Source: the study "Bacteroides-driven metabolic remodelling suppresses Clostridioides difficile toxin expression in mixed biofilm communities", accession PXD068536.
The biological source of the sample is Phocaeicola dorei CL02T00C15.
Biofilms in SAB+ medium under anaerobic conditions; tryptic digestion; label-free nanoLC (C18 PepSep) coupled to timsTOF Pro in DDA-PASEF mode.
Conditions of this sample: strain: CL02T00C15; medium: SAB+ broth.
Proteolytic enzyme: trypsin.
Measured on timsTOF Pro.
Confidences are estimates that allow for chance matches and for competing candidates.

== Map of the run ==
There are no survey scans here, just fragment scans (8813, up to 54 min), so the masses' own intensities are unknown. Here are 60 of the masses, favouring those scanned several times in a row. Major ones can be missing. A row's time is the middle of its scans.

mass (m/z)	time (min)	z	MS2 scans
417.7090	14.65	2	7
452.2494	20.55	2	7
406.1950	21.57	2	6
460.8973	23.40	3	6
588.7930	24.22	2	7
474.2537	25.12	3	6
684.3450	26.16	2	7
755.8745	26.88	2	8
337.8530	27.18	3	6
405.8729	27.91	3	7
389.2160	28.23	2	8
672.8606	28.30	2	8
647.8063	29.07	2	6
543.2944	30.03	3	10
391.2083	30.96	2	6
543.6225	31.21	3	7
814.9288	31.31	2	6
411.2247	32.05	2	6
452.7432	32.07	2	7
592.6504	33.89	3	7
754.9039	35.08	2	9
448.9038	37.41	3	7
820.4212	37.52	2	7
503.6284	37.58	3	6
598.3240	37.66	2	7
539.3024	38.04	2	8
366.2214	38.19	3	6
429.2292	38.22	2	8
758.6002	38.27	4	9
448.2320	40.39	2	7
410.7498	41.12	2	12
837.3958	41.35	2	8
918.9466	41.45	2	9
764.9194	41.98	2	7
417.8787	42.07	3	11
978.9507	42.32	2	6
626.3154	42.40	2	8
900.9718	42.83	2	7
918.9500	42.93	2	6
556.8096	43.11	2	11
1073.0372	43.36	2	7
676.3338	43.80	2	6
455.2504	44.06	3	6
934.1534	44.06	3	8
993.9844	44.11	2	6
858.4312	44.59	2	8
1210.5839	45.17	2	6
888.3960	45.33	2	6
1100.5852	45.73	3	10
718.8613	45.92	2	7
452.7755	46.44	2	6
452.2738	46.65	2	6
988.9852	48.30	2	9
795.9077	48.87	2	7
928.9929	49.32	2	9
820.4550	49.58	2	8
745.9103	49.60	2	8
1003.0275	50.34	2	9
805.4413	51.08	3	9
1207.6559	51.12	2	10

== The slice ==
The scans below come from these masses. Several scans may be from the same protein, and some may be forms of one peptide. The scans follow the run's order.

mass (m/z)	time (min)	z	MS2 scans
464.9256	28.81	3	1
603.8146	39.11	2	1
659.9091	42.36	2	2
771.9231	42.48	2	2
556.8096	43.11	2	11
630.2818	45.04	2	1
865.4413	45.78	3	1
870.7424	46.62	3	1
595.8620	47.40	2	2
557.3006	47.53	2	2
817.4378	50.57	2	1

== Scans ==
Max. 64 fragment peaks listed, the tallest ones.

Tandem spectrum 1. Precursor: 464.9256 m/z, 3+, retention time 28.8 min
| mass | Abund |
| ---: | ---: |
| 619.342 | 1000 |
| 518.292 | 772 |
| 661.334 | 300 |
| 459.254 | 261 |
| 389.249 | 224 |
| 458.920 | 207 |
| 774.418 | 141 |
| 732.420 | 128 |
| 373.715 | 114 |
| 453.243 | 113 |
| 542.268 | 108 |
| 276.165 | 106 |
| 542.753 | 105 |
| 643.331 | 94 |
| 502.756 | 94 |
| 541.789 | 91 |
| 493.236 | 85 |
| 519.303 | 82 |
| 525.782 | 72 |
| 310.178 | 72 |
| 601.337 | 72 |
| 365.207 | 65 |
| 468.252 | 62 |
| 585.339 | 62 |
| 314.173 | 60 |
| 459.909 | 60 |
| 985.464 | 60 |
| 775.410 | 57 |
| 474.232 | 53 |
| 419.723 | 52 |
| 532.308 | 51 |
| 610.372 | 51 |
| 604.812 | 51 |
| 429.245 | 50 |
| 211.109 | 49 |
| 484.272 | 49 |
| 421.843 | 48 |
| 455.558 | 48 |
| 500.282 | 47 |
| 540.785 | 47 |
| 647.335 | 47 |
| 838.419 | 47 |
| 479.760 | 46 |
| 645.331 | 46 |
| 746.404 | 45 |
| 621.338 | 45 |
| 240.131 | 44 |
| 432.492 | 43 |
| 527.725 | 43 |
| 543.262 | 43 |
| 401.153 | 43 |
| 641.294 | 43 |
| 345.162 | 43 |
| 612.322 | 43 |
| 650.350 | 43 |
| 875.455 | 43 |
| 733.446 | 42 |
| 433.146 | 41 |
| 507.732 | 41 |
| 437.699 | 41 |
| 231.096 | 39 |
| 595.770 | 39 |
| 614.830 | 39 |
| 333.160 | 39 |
Match: KKGDMTLTEITR [firm, 99%]
Protein: Alkaline phosphatase (CE91St7_17640, A0A076J593)
Peak assignments:
276.17: y2
389.25: y3
518.29: y4
619.34: y5
310.18: y5^2
732.42: y6
429.25: b4
661.33: b6
774.42: b7
875.46: b8
502.76: b9^2
500.28: y4-H2O
601.34: y5-H2O
542.27: b5-H2O
543.26: b5-NH3
643.33: b6-H2O
458.92: precursor-H2O^3
459.25: precursor-NH3^3
231.10: TE internal

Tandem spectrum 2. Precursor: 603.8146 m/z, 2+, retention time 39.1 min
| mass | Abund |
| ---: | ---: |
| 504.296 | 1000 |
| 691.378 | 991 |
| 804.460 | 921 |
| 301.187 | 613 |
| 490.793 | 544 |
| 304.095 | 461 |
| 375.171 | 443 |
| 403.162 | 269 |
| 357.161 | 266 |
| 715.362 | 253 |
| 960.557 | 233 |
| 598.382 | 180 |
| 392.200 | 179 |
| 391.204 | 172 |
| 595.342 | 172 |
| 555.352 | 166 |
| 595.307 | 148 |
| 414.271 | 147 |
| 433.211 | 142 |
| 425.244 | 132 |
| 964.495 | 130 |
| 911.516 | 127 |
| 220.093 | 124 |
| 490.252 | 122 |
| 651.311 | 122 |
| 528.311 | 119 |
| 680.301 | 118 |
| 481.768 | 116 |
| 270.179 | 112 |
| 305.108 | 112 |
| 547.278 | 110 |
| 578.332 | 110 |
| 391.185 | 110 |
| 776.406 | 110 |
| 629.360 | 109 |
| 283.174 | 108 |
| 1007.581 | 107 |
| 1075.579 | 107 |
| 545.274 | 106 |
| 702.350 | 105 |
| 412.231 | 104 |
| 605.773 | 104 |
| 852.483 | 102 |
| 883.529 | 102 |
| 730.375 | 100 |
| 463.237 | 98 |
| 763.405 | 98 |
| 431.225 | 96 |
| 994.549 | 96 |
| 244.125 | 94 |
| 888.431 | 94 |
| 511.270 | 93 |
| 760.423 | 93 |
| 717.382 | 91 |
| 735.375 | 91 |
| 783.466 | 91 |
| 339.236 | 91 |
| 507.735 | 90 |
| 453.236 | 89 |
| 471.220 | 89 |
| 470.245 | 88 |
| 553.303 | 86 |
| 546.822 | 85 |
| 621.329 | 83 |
Match: MDGVIYNIPGK [firm, 99%]
Protein: DUF4831 domain-containing protein (CE91St7_19510, A0A076ISK2)
Peak assignments:
301.19: y3
414.27: y4
528.31: y5
691.38: y6
804.46: y7
960.56: y9
1075.58: y10
304.10: b3
403.16: b4
283.17: y3-H2O
888.43: b8-H2O
375.17: a4
595.31: precursor-NH3^2
270.18: GVI internal

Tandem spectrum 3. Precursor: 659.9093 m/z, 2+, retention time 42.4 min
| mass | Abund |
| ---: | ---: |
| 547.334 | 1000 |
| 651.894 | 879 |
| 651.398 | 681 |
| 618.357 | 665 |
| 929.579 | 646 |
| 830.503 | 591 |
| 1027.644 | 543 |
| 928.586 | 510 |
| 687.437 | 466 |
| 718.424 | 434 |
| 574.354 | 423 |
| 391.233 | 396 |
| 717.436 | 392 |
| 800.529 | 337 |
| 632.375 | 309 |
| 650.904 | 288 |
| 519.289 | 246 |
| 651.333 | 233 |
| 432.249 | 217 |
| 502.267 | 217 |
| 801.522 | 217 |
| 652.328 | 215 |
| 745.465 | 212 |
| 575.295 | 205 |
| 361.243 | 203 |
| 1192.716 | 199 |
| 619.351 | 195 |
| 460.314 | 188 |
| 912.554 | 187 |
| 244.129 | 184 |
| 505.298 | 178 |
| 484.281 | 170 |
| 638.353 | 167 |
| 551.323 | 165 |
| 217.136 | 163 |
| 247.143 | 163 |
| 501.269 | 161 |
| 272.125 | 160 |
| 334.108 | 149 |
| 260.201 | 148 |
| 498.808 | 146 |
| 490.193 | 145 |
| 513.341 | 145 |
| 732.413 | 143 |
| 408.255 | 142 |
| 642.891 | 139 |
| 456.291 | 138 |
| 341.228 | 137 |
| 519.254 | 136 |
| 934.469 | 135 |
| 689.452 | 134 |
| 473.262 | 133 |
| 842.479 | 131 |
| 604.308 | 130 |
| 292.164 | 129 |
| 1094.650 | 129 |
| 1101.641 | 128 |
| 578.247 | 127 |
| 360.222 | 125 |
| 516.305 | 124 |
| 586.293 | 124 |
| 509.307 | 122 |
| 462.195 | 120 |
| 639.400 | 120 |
Match: KYVQLLNVTLK [firm, 99%]
Protein: Uncharacterized protein (CE91St7_28620, A0A076J3A5)
Peak assignments:
260.20: y2
361.24: y3
460.31: y4
574.35: y5
687.44: y6
800.53: y7
928.59: y8
1027.64: y9
292.16: b2
391.23: b3
519.29: b4
632.38: b5
745.47: b6
502.27: b4-NH3
842.48: b7-NH3
650.90: precursor-H2O^2
651.40: precursor-NH3^2
651.89: precursor-NH3^2 M+1

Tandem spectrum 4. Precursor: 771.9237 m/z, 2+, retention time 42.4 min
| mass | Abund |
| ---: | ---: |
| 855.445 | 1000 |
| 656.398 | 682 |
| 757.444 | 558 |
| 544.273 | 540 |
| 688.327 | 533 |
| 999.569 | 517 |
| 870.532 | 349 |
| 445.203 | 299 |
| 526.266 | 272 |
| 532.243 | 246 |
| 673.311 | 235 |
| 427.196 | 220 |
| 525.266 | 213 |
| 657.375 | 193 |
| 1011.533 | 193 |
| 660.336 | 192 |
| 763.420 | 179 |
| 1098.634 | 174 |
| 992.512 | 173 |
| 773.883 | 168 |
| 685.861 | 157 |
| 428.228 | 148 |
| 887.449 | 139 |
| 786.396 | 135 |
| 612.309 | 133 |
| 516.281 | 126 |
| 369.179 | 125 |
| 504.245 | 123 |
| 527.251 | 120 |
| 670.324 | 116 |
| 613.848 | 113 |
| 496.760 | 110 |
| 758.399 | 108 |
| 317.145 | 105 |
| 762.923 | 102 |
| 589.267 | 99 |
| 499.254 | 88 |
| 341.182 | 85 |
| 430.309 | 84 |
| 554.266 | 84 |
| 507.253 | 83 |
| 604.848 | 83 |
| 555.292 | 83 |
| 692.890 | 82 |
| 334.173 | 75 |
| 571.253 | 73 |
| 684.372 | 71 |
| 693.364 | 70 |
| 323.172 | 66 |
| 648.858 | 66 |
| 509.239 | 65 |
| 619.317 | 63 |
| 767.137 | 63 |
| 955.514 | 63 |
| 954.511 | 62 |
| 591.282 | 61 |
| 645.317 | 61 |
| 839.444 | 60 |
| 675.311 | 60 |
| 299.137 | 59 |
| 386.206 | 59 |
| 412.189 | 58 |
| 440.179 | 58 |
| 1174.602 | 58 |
Match: SAASQVELTPEGIIK [firm, 99%]
Protein: DUF4831 domain-containing protein (CE91St7_19510, A0A076ISK2)
Peak assignments:
430.31: y4
656.40: y6
757.44: y7
870.53: y8
999.57: y9
1098.63: y10
613.85: y11^2
657.38: y12^2
692.89: y13^2
317.15: b4
445.20: b5
544.27: b6
673.31: b7
786.40: b8
887.45: b9
604.85: y11-H2O^2
648.86: y12-NH3^2
684.37: y13-NH3^2
299.14: b4-H2O
427.20: b5-H2O
526.27: b6-H2O
527.25: b6-NH3
516.28: a6
645.32: a7
758.40: a8
762.92: precursor-H2O^2
763.42: precursor-NH3^2

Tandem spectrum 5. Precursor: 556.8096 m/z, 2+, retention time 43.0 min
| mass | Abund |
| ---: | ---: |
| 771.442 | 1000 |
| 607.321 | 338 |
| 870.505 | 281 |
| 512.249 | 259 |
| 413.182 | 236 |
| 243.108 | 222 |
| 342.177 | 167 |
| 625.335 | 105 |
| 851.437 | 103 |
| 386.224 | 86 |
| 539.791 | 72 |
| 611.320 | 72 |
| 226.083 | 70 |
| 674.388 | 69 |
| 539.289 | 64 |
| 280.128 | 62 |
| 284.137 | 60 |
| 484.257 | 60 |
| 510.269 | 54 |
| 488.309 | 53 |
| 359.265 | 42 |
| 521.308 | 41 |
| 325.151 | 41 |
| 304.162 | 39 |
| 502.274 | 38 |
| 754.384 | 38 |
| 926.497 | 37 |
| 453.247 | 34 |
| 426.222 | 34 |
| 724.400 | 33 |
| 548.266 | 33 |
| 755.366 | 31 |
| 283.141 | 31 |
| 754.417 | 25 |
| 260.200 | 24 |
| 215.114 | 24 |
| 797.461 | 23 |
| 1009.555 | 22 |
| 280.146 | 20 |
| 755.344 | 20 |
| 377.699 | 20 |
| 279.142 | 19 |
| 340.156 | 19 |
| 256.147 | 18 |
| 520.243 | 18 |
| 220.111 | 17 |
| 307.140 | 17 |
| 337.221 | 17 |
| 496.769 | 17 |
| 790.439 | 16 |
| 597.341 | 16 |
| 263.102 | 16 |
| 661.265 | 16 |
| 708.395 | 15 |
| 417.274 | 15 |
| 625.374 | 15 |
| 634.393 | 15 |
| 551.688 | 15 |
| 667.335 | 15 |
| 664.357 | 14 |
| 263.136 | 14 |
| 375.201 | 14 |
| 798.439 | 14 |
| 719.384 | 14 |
Match: NQVPWEVIK [firm, 99%]
Protein: Alkaline phosphatase (CE91St7_17640, A0A076J593)
Peak assignments:
260.20: y2
359.27: y3
488.31: y4
674.39: y5
771.44: y6
386.22: y6^2
870.51: y7
243.11: b2
342.18: b3
754.42: y6-NH3
226.08: b2-NH3
325.15: b3-NH3
215.11: a2
284.14: PW internal
413.18: PWE internal
512.25: VPWE internal
625.34: PWEVI internal

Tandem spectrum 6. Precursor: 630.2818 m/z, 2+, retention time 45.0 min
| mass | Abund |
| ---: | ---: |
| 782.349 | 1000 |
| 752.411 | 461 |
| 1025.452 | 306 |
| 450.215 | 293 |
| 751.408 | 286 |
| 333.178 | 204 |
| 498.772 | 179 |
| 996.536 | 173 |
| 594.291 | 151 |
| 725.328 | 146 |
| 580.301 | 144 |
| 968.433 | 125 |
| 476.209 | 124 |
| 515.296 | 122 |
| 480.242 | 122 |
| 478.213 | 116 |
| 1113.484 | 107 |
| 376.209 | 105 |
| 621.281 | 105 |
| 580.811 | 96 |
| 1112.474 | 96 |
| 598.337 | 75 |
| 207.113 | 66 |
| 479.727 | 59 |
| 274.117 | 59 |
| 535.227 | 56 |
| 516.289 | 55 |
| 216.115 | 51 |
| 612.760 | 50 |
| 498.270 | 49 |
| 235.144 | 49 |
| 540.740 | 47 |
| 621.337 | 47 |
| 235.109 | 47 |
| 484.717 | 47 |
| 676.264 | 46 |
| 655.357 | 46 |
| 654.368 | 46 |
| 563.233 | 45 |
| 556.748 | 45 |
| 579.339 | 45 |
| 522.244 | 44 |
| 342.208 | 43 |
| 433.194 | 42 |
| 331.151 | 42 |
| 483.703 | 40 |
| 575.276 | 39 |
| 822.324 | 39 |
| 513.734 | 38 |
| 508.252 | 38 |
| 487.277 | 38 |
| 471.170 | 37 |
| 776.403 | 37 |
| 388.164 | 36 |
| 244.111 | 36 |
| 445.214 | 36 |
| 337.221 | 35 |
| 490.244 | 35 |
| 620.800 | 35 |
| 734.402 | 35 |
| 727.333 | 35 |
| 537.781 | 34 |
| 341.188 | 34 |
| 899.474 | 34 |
Match: FSGWGMNFEGK [firm, 99%]
Protein: Porin family protein (FSA04_00530, A0A5C6LHV1)
Peak assignments:
333.18: y3
480.24: y4
594.29: y5
725.33: y6
782.35: y7
968.43: y8
484.72: y8^2
1025.45: y9
1112.47: y10
556.75: y10^2
235.11: b2
478.21: b4
535.23: b5
476.21: y8-NH3^2
274.12: b3-H2O
207.11: a2
450.22: a4
621.28: precursor-H2O^2
388.16: SGWG internal
1113.48: y10 M+1

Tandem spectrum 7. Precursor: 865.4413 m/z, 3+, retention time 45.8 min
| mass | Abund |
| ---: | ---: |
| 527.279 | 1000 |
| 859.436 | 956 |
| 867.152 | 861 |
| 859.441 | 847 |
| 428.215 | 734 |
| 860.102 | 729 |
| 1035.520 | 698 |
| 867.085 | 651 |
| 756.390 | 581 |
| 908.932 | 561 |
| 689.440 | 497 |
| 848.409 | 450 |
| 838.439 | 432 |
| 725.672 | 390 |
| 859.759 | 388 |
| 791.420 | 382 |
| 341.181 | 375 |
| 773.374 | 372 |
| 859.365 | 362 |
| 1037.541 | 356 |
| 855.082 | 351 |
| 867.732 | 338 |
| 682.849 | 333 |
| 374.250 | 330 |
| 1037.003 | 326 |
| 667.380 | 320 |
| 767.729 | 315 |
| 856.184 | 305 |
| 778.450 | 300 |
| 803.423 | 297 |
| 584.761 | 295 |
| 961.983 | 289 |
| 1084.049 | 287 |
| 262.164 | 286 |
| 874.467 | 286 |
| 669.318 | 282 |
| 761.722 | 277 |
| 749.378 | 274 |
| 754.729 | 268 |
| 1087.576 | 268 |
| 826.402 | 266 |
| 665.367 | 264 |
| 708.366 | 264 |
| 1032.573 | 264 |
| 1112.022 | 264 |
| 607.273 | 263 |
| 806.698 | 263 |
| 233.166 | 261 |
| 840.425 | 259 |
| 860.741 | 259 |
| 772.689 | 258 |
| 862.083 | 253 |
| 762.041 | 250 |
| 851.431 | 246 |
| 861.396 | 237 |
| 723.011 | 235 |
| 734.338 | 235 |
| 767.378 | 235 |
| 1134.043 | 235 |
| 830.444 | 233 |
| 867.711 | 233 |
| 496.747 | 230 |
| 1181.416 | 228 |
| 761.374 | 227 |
Match: LFIYQIPDKELNANSEITDKNE [tentative, 60%]; something unlisted [tentative, 40%]
Protein: RagB/SusD family nutrient uptake outer membrane protein (F2Y51_05465, A0A4Q5HYQ3), if the peptide is right
Peak assignments:
848.41: y7
908.93: y16^2
374.25: b3
665.37: b5
778.45: b6
830.44: b14^2
233.17: a2
859.44: precursor-H2O^3
859.76: precursor-NH3^3
860.10: precursor-NH3^3 M+1

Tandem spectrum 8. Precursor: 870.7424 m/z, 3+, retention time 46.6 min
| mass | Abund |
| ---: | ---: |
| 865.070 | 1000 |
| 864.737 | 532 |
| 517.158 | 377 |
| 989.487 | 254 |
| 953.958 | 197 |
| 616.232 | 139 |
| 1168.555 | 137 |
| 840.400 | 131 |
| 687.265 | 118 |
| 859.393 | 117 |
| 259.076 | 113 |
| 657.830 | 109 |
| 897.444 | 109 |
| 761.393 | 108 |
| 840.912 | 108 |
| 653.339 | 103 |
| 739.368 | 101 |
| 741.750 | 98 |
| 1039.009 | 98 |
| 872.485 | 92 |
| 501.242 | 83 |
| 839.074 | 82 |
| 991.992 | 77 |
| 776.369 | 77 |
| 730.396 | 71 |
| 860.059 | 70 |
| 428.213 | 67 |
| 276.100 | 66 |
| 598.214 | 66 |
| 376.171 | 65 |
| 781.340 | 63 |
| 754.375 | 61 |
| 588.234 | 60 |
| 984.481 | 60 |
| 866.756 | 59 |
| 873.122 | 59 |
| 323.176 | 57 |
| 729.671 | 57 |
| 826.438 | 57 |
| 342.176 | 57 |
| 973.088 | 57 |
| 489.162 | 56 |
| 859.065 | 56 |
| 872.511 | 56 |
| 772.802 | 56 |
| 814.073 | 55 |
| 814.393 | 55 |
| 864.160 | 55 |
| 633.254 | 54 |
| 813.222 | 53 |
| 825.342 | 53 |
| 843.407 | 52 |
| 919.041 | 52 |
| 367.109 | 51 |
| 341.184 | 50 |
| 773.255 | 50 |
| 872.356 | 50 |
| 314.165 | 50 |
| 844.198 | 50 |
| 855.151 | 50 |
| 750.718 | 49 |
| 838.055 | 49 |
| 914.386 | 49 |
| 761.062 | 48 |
Match: QM(ox)EEVANISDYFADKVQSASYAK [good, 90%]
Protein: Uncharacterized protein (CE91St7_28620, A0A076J3A5)
Peak assignments:
754.38: y7
657.83: y12^2
739.37: y13^2
840.40: y15^2
953.96: y17^2
989.49: y18^2
1039.01: y19^2
276.10: b2
633.25: b5
259.08: b2-NH3
517.16: b4-NH3
616.23: b5-NH3
687.27: b6-NH3
914.39: b8-NH3
864.74: precursor-H2O^3
865.07: precursor-NH3^3

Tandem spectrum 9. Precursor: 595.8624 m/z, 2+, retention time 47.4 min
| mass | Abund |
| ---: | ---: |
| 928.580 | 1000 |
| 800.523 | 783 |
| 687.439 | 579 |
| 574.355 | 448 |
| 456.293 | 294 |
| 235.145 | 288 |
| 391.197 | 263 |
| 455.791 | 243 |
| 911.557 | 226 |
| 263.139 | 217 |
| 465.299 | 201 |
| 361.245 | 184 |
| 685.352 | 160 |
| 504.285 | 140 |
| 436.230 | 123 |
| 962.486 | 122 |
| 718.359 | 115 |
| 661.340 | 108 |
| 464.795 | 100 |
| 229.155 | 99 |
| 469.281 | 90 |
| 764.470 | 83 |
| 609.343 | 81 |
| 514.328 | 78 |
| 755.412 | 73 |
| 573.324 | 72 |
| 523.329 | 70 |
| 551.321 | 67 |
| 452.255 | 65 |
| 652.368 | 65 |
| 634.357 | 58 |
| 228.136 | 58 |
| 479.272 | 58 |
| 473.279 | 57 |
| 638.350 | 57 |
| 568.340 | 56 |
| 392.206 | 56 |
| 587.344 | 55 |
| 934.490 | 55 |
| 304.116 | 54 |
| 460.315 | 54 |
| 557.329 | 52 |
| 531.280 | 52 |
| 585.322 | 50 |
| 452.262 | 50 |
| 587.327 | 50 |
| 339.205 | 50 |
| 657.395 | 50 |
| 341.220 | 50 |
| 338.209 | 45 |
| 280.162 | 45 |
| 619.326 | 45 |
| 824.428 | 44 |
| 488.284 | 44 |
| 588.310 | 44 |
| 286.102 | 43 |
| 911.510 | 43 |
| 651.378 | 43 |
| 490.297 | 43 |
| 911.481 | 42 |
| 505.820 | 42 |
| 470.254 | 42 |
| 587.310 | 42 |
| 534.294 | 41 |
Against scan 3, this peptide measures about 128.09 Da lighter. Shared peaks include scan 3's y3, y4, y5, y6, y7 and y8. Shifted by that mass: that scan's b3 to 263.14 (b2 here), b4 to 391.20 (b3 here), b5 to 504.29 (b4 here).
Match: YVQLLNVTLK [firm, 99%]
Protein: Uncharacterized protein (CE91St7_28620, A0A076J3A5)
Peak assignments:
361.25: y3
460.32: y4
574.36: y5
687.44: y6
800.52: y7
928.58: y8
464.80: y8^2
514.33: y9^2
263.14: b2
391.20: b3
504.29: b4
557.33: y5-NH3
911.56: y8-NH3
455.79: y8-H2O^2
505.82: y9-NH3^2
235.15: a2
587.34: precursor-NH3^2
228.14: VQ internal
341.22: VQL internal

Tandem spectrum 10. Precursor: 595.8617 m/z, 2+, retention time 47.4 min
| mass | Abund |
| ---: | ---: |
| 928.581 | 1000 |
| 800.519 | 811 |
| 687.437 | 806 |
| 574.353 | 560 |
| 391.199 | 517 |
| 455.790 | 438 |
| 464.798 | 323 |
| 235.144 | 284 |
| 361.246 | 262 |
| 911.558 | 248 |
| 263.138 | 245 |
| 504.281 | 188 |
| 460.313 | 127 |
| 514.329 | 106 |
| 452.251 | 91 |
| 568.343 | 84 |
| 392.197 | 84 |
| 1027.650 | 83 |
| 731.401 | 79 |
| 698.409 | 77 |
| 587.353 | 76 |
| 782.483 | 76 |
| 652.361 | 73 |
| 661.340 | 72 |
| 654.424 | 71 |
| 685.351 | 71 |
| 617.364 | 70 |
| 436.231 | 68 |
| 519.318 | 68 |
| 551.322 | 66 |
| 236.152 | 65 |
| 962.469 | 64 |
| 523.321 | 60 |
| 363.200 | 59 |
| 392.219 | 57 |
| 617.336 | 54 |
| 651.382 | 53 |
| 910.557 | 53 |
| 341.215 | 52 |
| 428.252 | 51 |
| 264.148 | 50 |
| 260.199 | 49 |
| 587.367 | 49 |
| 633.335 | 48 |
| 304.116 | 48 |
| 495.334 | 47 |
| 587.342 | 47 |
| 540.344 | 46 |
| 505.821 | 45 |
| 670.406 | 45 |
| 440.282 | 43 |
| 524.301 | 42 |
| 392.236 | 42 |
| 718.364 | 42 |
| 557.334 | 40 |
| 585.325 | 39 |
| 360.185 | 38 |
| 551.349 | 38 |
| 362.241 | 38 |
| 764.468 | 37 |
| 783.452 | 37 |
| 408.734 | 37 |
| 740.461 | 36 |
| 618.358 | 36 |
Same precursor as scan 9 and at about the same time. Shared peaks include scan 9's y3, y4, y5, y6, y7, y8, y8^2 and y9^2.
Match: YVQLLNVTLK [firm, 99%]
Protein: Uncharacterized protein (CE91St7_28620, A0A076J3A5)
Peak assignments:
260.20: y2
361.25: y3
460.31: y4
574.35: y5
687.44: y6
800.52: y7
928.58: y8
464.80: y8^2
1027.65: y9
514.33: y9^2
263.14: b2
391.20: b3
504.28: b4
617.36: b5
731.40: b6
557.33: y5-NH3
670.41: y6-NH3
910.56: y8-H2O
911.56: y8-NH3
455.79: y8-H2O^2
505.82: y9-NH3^2
235.14: a2
363.20: a3
587.34: precursor-NH3^2
341.22: VQL internal
428.25: LNVT internal

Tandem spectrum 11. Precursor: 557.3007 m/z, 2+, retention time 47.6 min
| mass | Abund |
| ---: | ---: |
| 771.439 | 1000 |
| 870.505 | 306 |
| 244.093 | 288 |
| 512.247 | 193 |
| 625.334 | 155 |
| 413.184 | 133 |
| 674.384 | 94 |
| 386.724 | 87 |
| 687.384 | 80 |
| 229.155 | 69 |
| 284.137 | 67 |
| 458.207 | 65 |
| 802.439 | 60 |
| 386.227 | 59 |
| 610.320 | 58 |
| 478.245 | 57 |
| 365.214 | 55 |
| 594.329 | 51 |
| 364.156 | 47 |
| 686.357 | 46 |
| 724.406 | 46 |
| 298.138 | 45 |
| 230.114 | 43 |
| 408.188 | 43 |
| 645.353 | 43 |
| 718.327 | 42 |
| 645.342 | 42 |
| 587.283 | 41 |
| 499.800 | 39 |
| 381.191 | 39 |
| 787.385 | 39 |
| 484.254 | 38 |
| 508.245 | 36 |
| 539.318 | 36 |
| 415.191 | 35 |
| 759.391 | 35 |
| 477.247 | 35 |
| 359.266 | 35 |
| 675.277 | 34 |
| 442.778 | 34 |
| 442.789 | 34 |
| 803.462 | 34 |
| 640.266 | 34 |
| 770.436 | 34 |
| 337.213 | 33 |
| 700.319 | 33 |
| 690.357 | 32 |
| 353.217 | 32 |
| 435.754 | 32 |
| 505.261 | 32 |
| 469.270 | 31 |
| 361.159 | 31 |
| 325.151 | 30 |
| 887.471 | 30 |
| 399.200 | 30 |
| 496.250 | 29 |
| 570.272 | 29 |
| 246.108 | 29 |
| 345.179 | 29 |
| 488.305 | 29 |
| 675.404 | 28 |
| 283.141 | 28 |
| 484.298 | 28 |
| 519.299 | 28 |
Relative to scan 5, the neutral mass is about 0.98 Da heavier. Shared peaks include scan 5's y3, y4, y5, y6, y6^2 and y7. Shifted by that mass: that scan's b2 to 244.09.
Match: N(deam)QVPWEVIK [fair, 65%]; NQ(deam)VPWEVIK [speculative, 35%]
Protein: Alkaline phosphatase (CE91St7_17640, A0A076J593)
Peak assignments under the best match:
359.27: y3
488.31: y4
674.38: y5
771.44: y6
386.23: y6^2
870.51: y7
435.75: y7^2
244.09: b2
325.15: b3-H2O
284.14: PW internal
413.18: PWE internal
512.25: VPWE internal
625.33: PWEVI internal

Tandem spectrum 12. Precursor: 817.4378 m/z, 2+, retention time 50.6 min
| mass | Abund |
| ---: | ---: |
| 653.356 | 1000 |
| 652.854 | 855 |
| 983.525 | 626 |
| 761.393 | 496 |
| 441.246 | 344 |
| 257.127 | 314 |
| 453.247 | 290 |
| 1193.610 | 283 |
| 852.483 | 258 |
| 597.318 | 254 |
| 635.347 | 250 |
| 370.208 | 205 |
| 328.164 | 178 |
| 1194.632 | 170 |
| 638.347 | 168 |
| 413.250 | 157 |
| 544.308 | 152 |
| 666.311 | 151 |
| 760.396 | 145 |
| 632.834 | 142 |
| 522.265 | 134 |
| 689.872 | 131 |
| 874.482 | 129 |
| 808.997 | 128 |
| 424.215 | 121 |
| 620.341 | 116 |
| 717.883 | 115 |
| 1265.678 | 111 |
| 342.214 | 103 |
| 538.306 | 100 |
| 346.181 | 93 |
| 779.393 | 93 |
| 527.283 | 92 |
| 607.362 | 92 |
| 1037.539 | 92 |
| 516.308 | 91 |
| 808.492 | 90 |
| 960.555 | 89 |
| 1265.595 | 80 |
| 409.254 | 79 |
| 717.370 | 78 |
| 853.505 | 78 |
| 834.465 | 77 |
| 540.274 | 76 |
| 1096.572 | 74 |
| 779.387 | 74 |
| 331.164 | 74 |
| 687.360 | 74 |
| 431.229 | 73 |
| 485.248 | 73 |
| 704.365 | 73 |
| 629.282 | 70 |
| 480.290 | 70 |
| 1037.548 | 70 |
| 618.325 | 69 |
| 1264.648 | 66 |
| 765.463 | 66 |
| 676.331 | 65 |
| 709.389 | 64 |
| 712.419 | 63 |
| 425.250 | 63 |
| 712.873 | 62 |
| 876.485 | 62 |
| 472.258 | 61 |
Match: ANAIAPGFIITDMTAK [good, 90%]
Protein: 3-oxoacyl-[acyl-carrier-protein] reductase (fabG, A0A076IUR5)
Peak assignments:
666.31: y6
779.39: y7
1096.57: y10
1193.61: y11
597.32: y11^2
1264.65: y12
632.83: y12^2
257.13: b3
370.21: b4
441.25: b5
538.31: b6
761.39: y7-H2O
874.48: y8-H2O
540.27: y10-NH3^2
424.22: b5-NH3
342.21: a4
413.25: a5

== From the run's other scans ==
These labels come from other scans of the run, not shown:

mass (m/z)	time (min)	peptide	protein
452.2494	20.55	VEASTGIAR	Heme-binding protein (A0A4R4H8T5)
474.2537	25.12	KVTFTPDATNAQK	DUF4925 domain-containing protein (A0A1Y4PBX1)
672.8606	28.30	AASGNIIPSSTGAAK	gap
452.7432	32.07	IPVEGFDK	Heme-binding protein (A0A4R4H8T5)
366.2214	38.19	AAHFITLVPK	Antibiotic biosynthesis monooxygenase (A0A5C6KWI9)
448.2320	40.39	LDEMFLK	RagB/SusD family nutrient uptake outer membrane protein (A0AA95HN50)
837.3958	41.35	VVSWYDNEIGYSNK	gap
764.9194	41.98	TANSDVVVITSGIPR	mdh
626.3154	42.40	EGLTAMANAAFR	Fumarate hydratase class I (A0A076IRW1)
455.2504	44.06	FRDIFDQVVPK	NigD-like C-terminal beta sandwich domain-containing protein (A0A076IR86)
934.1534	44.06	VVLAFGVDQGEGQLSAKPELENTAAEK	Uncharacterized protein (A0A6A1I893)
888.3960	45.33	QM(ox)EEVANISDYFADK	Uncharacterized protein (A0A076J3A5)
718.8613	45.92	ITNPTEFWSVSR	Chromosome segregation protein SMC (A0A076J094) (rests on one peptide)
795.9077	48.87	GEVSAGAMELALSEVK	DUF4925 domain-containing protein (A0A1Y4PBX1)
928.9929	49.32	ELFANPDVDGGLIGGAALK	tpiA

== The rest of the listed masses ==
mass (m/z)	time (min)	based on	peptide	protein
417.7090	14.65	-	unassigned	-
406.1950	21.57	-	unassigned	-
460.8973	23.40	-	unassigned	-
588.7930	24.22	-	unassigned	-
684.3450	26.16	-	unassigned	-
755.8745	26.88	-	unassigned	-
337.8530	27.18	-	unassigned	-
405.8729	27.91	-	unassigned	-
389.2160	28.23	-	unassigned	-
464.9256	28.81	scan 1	KKGDMTLTEITR	Alkaline phosphatase (A0A076J593)
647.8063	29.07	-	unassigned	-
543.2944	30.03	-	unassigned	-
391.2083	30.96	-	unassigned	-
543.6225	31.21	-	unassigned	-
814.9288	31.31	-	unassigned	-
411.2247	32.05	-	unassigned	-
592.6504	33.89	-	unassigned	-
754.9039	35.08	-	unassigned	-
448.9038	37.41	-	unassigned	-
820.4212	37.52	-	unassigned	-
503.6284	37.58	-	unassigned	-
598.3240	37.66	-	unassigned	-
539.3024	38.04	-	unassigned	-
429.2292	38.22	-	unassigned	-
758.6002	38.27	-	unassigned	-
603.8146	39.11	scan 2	MDGVIYNIPGK	DUF4831 domain-containing protein (A0A076ISK2)
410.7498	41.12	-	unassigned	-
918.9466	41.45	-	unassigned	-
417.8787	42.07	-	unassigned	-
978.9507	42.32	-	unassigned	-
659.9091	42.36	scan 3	KYVQLLNVTLK	Uncharacterized protein (A0A076J3A5)
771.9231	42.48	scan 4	SAASQVELTPEGIIK	DUF4831 domain-containing protein (A0A076ISK2)
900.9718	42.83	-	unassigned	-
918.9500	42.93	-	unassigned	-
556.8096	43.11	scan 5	NQVPWEVIK	Alkaline phosphatase (A0A076J593)
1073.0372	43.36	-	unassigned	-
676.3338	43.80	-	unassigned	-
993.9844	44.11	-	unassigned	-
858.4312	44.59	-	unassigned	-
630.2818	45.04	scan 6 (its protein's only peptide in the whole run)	FSGWGMNFEGK	Porin family protein (A0A5C6LHV1) (rests on one peptide)
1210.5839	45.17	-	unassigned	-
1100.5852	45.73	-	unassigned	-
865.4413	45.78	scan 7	LFIYQIPDKELNANSEITDKNE (uncertain)	RagB/SusD family nutrient uptake outer membrane protein (A0A4Q5HYQ3), if the peptide is right
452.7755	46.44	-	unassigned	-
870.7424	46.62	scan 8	QM(ox)EEVANISDYFADKVQSASYAK	Uncharacterized protein (A0A076J3A5)
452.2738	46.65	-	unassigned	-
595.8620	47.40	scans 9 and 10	YVQLLNVTLK	Uncharacterized protein (A0A076J3A5)
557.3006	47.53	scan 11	N(deam)QVPWEVIK (site uncertain)	Alkaline phosphatase (A0A076J593)
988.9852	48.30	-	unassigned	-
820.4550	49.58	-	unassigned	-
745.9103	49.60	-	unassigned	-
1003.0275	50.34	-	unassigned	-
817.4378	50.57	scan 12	ANAIAPGFIITDMTAK	fabG
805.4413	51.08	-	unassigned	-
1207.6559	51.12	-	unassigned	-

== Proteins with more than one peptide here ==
- Scans 1, 5 and 11: 2 peptides of Alkaline phosphatase (CE91St7_17640, A0A076J593). These scans cover residues 234-245 and 355-363 of its 472 residues.
- Scans 2 and 4: 2 peptides of DUF4831 domain-containing protein (CE91St7_19510, A0A076ISK2). These scans cover residues 106-120 and 283-293 of its 349 residues.
- Scans 3, 8, 9 and 10: 3 peptides of Uncharacterized protein (CE91St7_28620, A0A076J3A5). These scans cover residues 48-70 and 100-110 of its 124 residues.